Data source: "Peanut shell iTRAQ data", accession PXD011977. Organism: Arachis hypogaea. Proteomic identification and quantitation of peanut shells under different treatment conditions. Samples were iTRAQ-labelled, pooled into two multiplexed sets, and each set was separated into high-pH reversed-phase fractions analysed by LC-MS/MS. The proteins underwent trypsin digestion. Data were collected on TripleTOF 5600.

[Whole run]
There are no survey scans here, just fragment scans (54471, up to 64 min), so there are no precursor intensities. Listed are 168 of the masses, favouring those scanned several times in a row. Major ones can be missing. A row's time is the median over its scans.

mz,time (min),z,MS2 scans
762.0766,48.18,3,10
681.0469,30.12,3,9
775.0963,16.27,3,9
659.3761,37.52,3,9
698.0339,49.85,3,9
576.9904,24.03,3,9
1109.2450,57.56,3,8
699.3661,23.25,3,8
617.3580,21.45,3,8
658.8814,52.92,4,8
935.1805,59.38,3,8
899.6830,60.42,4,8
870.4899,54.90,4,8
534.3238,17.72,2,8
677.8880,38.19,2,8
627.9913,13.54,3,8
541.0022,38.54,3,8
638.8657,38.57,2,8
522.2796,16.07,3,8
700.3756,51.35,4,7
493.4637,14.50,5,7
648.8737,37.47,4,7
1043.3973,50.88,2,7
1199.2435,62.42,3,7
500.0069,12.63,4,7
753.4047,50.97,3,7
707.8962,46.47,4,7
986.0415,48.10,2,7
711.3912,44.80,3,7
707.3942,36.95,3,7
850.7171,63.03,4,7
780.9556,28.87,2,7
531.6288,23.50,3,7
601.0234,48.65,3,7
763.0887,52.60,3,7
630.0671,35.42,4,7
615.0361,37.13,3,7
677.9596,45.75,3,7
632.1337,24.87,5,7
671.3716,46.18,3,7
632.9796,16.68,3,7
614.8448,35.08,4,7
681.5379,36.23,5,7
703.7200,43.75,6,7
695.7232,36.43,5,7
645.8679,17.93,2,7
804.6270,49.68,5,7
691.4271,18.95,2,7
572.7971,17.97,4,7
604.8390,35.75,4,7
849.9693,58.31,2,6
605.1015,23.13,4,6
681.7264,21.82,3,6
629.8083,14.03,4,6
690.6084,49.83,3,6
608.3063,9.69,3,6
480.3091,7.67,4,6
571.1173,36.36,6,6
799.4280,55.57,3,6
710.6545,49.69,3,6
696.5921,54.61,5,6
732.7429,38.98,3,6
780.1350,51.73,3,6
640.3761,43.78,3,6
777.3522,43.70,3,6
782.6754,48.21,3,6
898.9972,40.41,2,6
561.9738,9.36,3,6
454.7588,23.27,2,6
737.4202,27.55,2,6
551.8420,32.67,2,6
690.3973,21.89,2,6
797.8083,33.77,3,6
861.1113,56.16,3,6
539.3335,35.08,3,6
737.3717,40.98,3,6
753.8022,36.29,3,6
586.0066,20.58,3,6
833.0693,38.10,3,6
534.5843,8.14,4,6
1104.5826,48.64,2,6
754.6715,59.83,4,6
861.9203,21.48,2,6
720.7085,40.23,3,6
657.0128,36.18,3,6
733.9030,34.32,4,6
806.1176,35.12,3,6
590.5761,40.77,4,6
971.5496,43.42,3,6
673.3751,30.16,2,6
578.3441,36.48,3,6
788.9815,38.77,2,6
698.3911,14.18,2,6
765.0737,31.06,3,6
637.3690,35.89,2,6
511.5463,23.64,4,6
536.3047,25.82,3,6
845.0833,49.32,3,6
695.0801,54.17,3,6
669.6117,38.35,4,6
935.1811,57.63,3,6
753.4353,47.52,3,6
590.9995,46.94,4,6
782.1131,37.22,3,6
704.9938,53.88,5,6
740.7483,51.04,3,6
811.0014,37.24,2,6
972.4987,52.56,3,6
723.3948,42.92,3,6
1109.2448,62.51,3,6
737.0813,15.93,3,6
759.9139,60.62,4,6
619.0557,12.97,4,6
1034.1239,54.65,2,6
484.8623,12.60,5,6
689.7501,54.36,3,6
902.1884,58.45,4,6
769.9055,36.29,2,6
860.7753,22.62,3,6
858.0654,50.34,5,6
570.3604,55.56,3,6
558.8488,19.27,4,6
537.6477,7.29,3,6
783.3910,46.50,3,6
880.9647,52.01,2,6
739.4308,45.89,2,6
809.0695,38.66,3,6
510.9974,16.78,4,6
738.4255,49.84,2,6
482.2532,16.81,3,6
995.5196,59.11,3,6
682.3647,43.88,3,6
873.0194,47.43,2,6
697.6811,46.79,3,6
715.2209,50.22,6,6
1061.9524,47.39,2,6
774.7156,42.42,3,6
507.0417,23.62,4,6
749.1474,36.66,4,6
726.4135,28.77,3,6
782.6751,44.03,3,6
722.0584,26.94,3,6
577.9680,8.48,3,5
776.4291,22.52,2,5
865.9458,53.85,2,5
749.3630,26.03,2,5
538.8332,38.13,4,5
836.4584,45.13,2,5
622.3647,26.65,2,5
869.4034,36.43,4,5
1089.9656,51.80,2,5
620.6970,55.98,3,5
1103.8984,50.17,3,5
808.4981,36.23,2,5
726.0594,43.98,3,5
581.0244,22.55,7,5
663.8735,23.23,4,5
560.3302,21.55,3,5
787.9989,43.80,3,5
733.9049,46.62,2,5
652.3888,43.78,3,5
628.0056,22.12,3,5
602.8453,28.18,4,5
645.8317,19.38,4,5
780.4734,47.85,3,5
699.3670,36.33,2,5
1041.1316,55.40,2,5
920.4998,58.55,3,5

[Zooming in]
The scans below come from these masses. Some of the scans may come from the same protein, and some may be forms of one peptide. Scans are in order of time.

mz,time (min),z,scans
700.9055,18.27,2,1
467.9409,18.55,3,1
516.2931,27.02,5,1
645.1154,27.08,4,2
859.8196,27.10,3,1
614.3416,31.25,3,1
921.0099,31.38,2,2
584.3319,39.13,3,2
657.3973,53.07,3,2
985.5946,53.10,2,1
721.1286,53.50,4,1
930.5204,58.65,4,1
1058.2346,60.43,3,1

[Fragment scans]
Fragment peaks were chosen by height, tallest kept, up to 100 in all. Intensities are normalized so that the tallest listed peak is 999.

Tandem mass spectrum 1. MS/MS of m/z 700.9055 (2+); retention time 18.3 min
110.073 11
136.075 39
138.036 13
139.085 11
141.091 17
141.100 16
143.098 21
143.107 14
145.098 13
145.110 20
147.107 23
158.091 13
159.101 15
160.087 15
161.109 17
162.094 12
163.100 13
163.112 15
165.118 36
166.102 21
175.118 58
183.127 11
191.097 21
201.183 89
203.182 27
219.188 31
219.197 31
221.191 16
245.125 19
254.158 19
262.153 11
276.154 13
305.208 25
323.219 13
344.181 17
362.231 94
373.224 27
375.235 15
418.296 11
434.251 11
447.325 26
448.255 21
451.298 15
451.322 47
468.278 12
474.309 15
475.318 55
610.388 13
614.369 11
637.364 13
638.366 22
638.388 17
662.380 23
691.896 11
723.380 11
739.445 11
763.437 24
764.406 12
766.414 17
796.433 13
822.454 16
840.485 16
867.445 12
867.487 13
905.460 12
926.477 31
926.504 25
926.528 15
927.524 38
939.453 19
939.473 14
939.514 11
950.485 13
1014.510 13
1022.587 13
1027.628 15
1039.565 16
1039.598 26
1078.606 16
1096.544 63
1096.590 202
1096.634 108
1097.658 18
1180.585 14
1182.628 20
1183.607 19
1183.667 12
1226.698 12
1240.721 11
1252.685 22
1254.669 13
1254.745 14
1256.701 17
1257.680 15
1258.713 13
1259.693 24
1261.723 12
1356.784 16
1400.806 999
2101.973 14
Ions assigned: 175.118: y1; 262.153: y2; 448.255: y4; 662.380: y6; 763.437: y7; 926.504: y8; 1039.565: y9; 362.231: b1; 475.318: b2; 638.388: b3; 739.445: b4; 840.485: b5; 1226.698: b9; 158.091: y1-17; 245.125: y2-17; 822.454: b5-18; 1022.587: b7-18; 447.325: a2; 610.388: a3; 691.896: prec-18^2; 1400.806: prec; 136.075: Y immonium
Call: [iTRAQ8plex]-GIYTTLSVSR
Conf.: almost certain

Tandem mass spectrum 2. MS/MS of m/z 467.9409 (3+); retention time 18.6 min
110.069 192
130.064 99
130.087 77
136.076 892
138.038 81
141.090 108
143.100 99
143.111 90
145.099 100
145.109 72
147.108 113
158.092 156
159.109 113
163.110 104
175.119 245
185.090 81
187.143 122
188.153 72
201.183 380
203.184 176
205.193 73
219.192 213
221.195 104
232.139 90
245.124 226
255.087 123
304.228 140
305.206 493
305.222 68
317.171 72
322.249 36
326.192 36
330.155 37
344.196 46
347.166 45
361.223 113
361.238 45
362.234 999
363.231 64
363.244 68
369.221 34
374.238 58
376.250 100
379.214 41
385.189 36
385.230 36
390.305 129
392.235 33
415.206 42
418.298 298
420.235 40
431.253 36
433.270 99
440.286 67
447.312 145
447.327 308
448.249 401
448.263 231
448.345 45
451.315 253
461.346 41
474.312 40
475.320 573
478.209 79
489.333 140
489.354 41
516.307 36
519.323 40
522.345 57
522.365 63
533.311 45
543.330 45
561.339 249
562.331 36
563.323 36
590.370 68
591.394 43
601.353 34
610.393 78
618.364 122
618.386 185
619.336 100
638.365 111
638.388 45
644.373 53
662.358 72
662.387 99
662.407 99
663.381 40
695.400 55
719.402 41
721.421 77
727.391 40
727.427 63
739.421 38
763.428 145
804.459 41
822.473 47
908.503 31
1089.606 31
Ions assigned: 175.119: y1; 361.223: y3; 448.249: y4; 561.339: y5; 662.387: y6; 763.428: y7; 362.234: b1; 475.320: b2; 638.388: b3; 739.421: b4; 158.092: y1-17; 245.124: y2-17; 344.196: y3-17; 543.330: y5-18; 644.373: y6-18; 721.421: b4-18; 822.473: b5-18; 447.327: a2; 610.393: a3; 136.076: Y immonium
Call: [iTRAQ8plex]-GIYTTLSVSR picked at isotope +1
Conf.: almost certain

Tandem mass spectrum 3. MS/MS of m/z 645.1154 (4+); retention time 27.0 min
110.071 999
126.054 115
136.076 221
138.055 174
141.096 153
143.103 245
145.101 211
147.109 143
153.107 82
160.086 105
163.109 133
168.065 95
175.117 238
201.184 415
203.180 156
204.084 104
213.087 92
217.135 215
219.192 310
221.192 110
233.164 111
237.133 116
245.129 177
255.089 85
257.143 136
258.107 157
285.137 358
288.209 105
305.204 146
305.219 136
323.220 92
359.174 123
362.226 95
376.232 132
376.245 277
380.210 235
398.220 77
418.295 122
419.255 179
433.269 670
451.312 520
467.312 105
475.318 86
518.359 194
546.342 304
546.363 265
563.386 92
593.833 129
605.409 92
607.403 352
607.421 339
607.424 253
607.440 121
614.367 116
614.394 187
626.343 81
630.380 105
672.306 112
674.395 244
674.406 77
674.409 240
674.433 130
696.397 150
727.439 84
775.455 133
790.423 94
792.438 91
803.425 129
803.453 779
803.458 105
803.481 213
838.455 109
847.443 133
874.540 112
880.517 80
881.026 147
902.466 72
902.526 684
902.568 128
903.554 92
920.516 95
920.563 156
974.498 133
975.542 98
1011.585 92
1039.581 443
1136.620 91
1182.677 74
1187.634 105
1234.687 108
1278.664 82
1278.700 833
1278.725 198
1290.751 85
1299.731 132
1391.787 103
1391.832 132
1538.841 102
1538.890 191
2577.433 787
Ions assigned: 175.117: y1; 607.421: y2; 920.563: y5; 1278.700: y8; 1391.787: y9; 696.397: y9^2; 1538.841: y10; 838.455: y11^2; 376.245: b1; 433.269: b2; 546.363: b3; 674.409: b4; 803.458: b5; 902.526: b6; 1039.581: b7; 593.833: b8^2; 1299.731: b9; 518.359: a3; 775.455: a5; 1011.585: a7; 2577.433: prec; 110.071: H immonium
Call: [iTRAQ8plex]-AGIQEVHFLPFNPTDK[iTRAQ8plex]R
Conf.: almost certain

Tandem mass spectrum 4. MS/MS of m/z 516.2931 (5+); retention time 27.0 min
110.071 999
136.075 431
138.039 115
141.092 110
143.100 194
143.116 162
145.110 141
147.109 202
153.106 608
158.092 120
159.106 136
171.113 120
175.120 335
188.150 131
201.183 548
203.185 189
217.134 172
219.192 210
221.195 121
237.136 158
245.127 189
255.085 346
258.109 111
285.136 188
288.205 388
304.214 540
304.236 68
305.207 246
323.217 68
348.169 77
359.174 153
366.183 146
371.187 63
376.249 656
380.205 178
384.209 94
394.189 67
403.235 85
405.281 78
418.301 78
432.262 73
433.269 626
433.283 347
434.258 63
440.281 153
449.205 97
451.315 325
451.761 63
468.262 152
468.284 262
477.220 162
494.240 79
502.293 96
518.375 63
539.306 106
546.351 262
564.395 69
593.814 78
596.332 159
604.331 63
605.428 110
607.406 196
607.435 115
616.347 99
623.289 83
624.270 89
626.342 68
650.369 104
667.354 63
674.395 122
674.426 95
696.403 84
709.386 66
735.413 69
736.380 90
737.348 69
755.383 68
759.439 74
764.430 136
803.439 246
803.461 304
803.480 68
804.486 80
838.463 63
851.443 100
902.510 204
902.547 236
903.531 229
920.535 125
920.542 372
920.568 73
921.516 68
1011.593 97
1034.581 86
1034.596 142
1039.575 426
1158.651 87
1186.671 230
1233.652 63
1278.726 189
The same neutral mass as scan 3, in a different charge state and at about the same time. Shared peaks include that scan's b5, b6, b7, y1, y5, y8, y9^2 and y11^2.
Ions assigned: 175.120: y1; 304.214: y2^2; 920.542: y5; 1034.596: y6; 1278.726: y8; 696.403: y9^2; 838.463: y11^2; 376.249: b1; 433.269: b2; 546.351: b3; 674.426: b4; 803.461: b5; 902.510: b6; 1039.575: b7; 1186.671: b8; 650.369: b9^2; 158.092: y1-17; 902.547: y5-18; 903.531: y5-17; 405.281: a2; 1011.593: a7; 1158.651: a8; 359.174: internal PFN; 494.240: internal QEVH; 110.071: H immonium
Call: [iTRAQ8plex]-AGIQEVHFLPFNPTDK[iTRAQ8plex]R
Conf.: almost certain

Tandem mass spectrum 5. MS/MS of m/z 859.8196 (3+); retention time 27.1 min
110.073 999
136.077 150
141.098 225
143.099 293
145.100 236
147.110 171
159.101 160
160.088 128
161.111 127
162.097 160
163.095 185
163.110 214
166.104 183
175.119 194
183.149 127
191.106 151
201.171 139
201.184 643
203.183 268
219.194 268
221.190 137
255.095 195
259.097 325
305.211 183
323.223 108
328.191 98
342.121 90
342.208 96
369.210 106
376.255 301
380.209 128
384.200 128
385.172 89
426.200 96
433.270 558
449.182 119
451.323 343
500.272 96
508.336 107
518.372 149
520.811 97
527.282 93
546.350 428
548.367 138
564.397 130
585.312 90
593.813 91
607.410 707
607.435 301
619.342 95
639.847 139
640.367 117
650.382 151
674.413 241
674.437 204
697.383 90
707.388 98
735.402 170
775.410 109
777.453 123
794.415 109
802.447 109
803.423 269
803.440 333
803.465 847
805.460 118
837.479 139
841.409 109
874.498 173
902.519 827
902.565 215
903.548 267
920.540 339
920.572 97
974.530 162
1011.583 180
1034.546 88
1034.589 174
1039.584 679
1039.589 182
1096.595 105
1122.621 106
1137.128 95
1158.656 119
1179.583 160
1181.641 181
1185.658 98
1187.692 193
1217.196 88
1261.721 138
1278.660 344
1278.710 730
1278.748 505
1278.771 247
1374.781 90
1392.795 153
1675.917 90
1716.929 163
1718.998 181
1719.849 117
The same neutral mass as scan 3, in a different charge state and at about the same time. The peaks in common include that scan's b3, b4, b5, b6, b7, y1, y2 and y8.
Ions assigned: 175.119: y1; 607.410: y2; 920.540: y5; 1034.589: y6; 1181.641: y7; 1278.710: y8; 639.847: y8^2; 1675.917: y11; 376.255: b1; 433.270: b2; 546.350: b3; 674.413: b4; 803.465: b5; 902.519: b6; 1039.584: b7; 650.382: b9^2; 1374.781: y9-17; 585.312: b8-17^2; 1011.583: a7; 384.200: internal VHF; 110.073: H immonium; 305.211: intact tag
Call: [iTRAQ8plex]-AGIQEVHFLPFNPTDK[iTRAQ8plex]R
Conf.: almost certain

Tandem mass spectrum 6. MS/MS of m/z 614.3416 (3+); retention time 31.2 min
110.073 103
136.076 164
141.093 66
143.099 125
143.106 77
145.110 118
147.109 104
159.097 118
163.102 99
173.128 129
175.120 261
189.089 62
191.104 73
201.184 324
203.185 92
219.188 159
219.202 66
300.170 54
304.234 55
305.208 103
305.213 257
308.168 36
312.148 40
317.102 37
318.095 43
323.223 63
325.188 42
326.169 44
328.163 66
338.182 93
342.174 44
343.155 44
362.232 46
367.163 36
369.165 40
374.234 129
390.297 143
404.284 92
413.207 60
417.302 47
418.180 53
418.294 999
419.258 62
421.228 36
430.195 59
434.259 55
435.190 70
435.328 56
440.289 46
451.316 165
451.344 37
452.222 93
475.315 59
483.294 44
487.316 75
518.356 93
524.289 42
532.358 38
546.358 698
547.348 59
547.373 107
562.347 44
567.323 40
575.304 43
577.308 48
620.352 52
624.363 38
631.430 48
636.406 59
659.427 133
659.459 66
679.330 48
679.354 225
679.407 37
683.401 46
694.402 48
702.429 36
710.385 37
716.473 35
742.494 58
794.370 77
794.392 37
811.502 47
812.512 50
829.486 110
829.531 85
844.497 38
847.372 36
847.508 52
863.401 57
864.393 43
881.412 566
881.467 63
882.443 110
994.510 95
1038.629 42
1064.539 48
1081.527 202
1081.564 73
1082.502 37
Ions assigned: 175.120: y1; 338.182: y2; 452.222: y3; 679.354: y5; 794.370: y6; 881.412: y7; 994.510: y8; 1081.527: y9; 418.294: b1; 546.358: b2; 659.427: b3; 847.508: b5; 863.401: y7-18; 864.393: y7-17; 390.297: a1; 518.356: a2; 342.174: internal NLN; 430.195: internal ISDN; 136.076: Y immonium; 305.213: intact tag
Call: [iTRAQ8plex]-LQLTSISDNLNYR
Conf.: almost certain

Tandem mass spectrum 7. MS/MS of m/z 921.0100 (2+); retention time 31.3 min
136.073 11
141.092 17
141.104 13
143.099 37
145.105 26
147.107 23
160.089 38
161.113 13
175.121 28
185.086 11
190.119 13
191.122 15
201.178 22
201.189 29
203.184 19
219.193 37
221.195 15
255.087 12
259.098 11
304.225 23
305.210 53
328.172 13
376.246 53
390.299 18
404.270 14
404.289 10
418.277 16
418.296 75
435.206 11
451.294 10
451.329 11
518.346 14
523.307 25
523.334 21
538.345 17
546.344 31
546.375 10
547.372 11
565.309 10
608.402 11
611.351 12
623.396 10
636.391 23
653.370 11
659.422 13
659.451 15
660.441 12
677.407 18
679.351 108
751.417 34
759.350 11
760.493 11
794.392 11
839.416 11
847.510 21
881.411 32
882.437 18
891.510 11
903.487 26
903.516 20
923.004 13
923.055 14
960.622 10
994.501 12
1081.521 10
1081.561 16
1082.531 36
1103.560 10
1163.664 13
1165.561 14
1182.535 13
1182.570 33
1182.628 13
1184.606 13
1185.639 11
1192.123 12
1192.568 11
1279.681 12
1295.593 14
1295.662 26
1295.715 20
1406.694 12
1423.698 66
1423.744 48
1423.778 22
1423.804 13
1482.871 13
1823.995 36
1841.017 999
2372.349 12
The same neutral mass as scan 6, at another charge and at about the same time. Recurring here: scan 6's b1, b2, b5, y1, y5, y7, y8 and y9.
Ions assigned: 175.121: y1; 565.309: y4; 679.351: y5; 794.392: y6; 881.411: y7; 994.501: y8; 1081.521: y9; 1182.570: y10; 1295.662: y11; 1423.698: y12; 418.296: b1; 546.344: b2; 659.451: b3; 760.493: b4; 847.510: b5; 960.622: b6; 435.206: y3-17; 1165.561: y10-17; 1406.694: y12-17; 390.299: a1; 1841.017: prec; 136.073: Y immonium; 305.210: intact tag
Call: [iTRAQ8plex]-LQLTSISDNLNYR
Conf.: almost certain

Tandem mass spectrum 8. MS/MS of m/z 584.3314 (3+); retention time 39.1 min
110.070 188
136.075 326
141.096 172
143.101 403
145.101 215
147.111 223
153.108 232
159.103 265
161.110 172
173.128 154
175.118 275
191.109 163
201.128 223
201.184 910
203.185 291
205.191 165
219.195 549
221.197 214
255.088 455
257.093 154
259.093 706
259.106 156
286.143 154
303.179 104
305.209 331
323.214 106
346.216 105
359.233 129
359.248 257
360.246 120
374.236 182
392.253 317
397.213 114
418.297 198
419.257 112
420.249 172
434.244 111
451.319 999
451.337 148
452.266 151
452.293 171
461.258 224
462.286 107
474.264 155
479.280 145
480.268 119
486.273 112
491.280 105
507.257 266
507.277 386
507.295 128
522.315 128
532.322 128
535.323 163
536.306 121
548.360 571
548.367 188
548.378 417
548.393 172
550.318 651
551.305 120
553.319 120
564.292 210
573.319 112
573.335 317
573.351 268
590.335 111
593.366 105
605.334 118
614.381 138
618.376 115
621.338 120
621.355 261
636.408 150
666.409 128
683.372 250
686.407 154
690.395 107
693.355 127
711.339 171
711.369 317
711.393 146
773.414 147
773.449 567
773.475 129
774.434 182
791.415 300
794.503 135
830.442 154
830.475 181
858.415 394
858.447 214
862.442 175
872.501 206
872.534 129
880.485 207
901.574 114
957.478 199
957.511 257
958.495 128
Ions assigned: 451.319: y1; 548.367: y2; 794.503: y4; 507.277: b2; 564.292: b3; 711.369: b4; 858.415: b5; 957.511: b6; 693.355: b4-18; 479.280: a2; 536.306: a3
Call: [iTRAQ8plex]-SN[Deamidated]GFFVFVPK[iTRAQ8plex]
Conf.: about even

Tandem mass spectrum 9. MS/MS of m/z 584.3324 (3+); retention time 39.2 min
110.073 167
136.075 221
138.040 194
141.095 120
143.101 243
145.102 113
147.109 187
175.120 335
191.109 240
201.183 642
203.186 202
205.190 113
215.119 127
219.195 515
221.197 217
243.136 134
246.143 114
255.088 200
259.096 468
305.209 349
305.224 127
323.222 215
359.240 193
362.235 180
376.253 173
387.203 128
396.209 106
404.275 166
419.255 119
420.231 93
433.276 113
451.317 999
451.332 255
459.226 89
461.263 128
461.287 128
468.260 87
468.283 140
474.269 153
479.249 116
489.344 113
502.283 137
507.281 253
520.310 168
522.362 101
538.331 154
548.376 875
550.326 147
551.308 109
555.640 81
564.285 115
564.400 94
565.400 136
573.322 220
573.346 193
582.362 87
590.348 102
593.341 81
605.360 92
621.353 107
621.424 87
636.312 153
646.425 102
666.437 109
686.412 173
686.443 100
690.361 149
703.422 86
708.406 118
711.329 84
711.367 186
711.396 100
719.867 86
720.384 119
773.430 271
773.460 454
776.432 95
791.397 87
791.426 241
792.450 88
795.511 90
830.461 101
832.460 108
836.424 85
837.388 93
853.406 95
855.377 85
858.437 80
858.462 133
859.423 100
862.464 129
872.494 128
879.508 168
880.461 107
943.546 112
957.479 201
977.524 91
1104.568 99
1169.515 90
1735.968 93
Ions assigned: 451.317: y1; 548.376: y2; 507.281: b2; 564.285: b3; 711.367: b4; 858.437: b5; 957.479: b6; 1104.568: b7
Call: [iTRAQ8plex]-SN[Deamidated]GFFVFVPK[iTRAQ8plex]
Conf.: almost certain

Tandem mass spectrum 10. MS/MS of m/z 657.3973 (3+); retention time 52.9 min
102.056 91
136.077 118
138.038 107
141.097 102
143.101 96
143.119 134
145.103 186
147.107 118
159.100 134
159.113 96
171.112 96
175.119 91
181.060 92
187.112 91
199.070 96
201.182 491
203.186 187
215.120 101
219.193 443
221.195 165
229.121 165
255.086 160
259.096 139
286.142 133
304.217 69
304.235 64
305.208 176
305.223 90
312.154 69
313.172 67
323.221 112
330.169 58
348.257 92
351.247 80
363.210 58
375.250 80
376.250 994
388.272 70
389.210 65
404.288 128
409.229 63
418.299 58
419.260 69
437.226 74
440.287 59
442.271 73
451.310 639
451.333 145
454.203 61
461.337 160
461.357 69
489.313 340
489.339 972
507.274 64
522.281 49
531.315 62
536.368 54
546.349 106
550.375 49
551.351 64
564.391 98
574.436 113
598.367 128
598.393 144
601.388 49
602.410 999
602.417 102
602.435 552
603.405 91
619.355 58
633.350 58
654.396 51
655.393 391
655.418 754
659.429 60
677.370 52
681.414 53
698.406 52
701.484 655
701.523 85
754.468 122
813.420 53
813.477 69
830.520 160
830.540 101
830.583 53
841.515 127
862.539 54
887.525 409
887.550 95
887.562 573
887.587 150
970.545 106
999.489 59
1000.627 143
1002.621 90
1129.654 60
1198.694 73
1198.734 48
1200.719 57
Ions assigned: 451.310: y1; 598.393: y2; 655.418: y3; 754.468: y4; 841.515: y5; 970.545: y6; 376.250: b1; 489.339: b2; 602.417: b3; 701.484: b4; 830.520: b5; 887.550: b6; 1000.627: b7; 1198.694: b9-18; 348.257: a1; 461.337: a2; 286.142: internal VEG; 102.056: E immonium
Call: [iTRAQ8plex]-AILVEGLESVGFK[iTRAQ8plex]
Conf.: almost certain

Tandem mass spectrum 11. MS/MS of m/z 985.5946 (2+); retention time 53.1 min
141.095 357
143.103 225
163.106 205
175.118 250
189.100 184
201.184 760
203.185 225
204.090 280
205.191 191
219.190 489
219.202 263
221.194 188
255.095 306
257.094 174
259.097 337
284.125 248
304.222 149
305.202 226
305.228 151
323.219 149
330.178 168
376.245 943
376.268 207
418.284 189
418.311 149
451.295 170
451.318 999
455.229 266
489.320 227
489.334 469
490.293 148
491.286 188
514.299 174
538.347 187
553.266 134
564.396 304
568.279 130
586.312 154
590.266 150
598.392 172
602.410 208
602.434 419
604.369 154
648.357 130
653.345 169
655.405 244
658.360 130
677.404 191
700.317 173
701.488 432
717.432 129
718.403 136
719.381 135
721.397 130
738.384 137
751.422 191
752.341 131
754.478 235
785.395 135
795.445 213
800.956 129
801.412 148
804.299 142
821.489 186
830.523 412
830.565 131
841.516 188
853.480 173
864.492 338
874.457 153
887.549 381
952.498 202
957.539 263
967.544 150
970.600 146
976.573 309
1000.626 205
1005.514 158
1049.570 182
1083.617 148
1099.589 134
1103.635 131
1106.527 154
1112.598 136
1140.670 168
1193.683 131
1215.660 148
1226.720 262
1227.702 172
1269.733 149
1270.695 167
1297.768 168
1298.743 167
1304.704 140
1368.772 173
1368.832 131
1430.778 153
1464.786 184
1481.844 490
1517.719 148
The same neutral mass as scan 10, in a different charge state and at about the same time. The peaks in common include scan 10's b5, b6, b7, y1, y2, y3, y4 and y5.
Ions assigned: 451.318: y1; 598.392: y2; 655.405: y3; 754.478: y4; 841.516: y5; 1083.617: y7; 1140.670: y8; 1368.772: y10; 1481.844: y11; 376.245: b1; 489.334: b2; 602.410: b3; 701.488: b4; 830.523: b5; 887.549: b6; 1000.626: b7; 1297.768: b10-18; 976.573: prec-18^2
Call: [iTRAQ8plex]-AILVEGLESVGFK[iTRAQ8plex]
Conf.: almost certain

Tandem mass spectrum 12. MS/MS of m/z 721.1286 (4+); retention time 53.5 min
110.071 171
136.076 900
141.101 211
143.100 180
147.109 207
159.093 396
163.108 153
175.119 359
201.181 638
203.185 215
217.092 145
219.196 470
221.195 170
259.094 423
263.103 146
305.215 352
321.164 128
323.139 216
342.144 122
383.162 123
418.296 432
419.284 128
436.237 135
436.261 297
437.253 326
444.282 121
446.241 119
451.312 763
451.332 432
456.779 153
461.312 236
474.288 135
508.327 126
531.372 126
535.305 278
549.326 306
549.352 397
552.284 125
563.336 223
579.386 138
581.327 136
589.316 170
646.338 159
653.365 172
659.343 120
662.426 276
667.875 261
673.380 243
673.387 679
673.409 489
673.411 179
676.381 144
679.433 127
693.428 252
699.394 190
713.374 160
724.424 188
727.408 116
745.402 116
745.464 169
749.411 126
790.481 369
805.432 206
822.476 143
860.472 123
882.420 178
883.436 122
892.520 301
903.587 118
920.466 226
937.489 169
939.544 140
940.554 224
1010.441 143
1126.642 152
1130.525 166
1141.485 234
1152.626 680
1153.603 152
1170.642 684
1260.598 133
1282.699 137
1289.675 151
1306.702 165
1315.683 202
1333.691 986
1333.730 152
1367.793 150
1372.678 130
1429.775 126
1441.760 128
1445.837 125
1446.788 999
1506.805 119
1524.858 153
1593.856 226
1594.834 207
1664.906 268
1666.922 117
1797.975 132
Ions assigned: 451.312: y1; 679.433: y3; 461.312: b1; 673.387: b3; 940.554: b6; 535.305: b7^2; 1170.642: b8; 1333.691: b9; 1446.788: b10; 1593.856: b11; 1664.906: b12; 713.374: b4-17; 1152.626: b8-18; 1153.603: b8-17; 1315.683: b9-18; 1429.775: b10-17; 136.076: Y immonium
Call: [iTRAQ8plex]-RPN[Deamidated]GPIETYLFAM[Oxidation]FDEDLK[iTRAQ8plex]
Conf.: highly likely

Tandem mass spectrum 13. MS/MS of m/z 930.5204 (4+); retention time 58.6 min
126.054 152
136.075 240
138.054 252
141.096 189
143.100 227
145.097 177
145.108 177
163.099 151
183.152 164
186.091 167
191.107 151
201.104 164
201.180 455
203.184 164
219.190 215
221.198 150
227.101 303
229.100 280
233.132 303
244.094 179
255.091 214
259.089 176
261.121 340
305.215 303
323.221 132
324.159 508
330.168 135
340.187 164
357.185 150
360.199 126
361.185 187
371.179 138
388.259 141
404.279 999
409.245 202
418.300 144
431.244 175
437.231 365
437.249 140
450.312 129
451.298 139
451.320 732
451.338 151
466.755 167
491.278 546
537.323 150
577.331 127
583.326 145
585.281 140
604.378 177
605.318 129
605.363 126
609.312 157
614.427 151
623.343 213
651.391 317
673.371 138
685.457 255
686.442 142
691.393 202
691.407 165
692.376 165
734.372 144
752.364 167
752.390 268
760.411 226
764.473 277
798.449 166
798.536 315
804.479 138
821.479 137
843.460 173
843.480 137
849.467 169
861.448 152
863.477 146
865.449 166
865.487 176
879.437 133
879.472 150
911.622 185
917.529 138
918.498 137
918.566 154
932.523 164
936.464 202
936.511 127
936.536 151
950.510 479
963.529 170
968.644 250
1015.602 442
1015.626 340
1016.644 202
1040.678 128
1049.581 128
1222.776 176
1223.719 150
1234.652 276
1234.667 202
Ions assigned: 451.320: y1; 651.391: y3; 764.473: y4; 491.278: b2; 691.393: b4; 879.472: b6; 950.510: b7; 1049.581: b8; 1234.652: b10; 760.411: b5-18; 136.075: Y immonium; 305.215: intact tag
Call: [iTRAQ8plex]-GELSSTAVNAPMVPPEIVSELAPYVVLAEK[iTRAQ8plex]
Conf.: highly likely
Looks chimeric with: [iTRAQ8plex]-VPIALLGAEVDQFLPPEQLK[iTRAQ8plex]/3 at m/z 929.22, with 685.457: b4; 798.536: b5; 911.622: b6; 968.644: b7

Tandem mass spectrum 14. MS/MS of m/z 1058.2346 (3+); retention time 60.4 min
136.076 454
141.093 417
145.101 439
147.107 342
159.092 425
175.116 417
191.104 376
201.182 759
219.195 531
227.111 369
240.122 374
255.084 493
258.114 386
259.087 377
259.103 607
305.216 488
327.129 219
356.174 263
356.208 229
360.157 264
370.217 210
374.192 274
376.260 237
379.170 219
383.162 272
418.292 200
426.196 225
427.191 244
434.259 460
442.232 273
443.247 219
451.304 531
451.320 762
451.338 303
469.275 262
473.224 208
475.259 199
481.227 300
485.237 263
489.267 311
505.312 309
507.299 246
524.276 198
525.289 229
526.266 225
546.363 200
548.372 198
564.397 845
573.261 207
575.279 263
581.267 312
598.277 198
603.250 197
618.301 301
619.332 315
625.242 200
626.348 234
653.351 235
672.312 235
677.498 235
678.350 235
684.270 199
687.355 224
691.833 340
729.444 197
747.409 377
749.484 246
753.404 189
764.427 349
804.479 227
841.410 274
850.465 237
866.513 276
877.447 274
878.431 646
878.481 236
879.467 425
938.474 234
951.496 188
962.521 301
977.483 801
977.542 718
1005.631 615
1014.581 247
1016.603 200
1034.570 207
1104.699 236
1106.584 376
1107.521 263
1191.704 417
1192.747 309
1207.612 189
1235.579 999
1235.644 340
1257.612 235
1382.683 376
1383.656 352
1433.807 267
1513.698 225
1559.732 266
Ions assigned: 451.320: y1; 564.397: y2; 677.498: y3; 1005.631: y6; 1104.699: y7; 1191.704: y8; 434.259: b1; 619.332: b3; 878.431: b5; 1235.579: b8; 1382.683: b9; 1513.698: b10; 729.444: y11-18^2; 305.216: intact tag
Call: [iTRAQ8plex]-EANQMVEEFMLAANVSVAEQILK[iTRAQ8plex]
Conf.: almost certain

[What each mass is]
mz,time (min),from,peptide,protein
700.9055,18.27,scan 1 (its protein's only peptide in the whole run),[iTRAQ8plex]-GIYTTLSVSR,Hcy-binding domain-containing protein (A0A445CKI1) (rests on one peptide)
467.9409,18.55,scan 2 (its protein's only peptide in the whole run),[iTRAQ8plex]-GIYTTLSVSR picked at isotope +1,Hcy-binding domain-containing protein (A0A445CKI1) (rests on one peptide)
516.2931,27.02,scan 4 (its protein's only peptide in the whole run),[iTRAQ8plex]-AGIQEVHFLPFNPTDK[iTRAQ8plex]R,Plasma membrane ATPase (A0A445B027) (rests on one peptide)
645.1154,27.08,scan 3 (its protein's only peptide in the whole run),[iTRAQ8plex]-AGIQEVHFLPFNPTDK[iTRAQ8plex]R,Plasma membrane ATPase (A0A445B027) (rests on one peptide)
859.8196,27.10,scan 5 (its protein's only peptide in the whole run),[iTRAQ8plex]-AGIQEVHFLPFNPTDK[iTRAQ8plex]R,Plasma membrane ATPase (A0A445B027) (rests on one peptide)
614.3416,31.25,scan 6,[iTRAQ8plex]-LQLTSISDNLNYR,Exosome complex exonuclease RRP44 homolog A (A0A444WWE1)
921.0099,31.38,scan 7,[iTRAQ8plex]-LQLTSISDNLNYR,Exosome complex exonuclease RRP44 homolog A (A0A444WWE1)
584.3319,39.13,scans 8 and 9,[iTRAQ8plex]-SN[Deamidated]GFFVFVPK[iTRAQ8plex],Exosome complex exonuclease RRP44 homolog A (A0A444WWE1)
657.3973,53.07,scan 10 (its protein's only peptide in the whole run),[iTRAQ8plex]-AILVEGLESVGFK[iTRAQ8plex],Aminotransferase class I/classII large domain-containing protein (A0A445BT26) (rests on one peptide)
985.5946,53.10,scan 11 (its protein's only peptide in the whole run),[iTRAQ8plex]-AILVEGLESVGFK[iTRAQ8plex],Aminotransferase class I/classII large domain-containing protein (A0A445BT26) (rests on one peptide)
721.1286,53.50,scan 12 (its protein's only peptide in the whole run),[iTRAQ8plex]-RPN[Deamidated]GPIETYLFAM[Oxidation]FDEDLK[iTRAQ8plex],"glucan endo-1,3-beta-D-glucosidase (A0A445A7E3) (rests on one peptide)"
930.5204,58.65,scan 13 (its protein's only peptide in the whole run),[iTRAQ8plex]-GELSSTAVNAPMVPPEIVSELAPYVVLAEK[iTRAQ8plex],D-3-phosphoglycerate dehydrogenase (A0A444ZB77) (rests on one peptide)
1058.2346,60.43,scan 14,[iTRAQ8plex]-EANQMVEEFMLAANVSVAEQILK[iTRAQ8plex],Exosome complex exonuclease RRP44 homolog A (A0A444WWE1)

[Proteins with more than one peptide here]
- Scans 6, 7, 9 and 14: 3 peptides of Exosome complex exonuclease RRP44 homolog A (Ahy_B10g100357, A0A444WWE1). These scans cover residues 683-705, 836-848 and 884-893 of its 958 residues. Scan 8 may belong here too.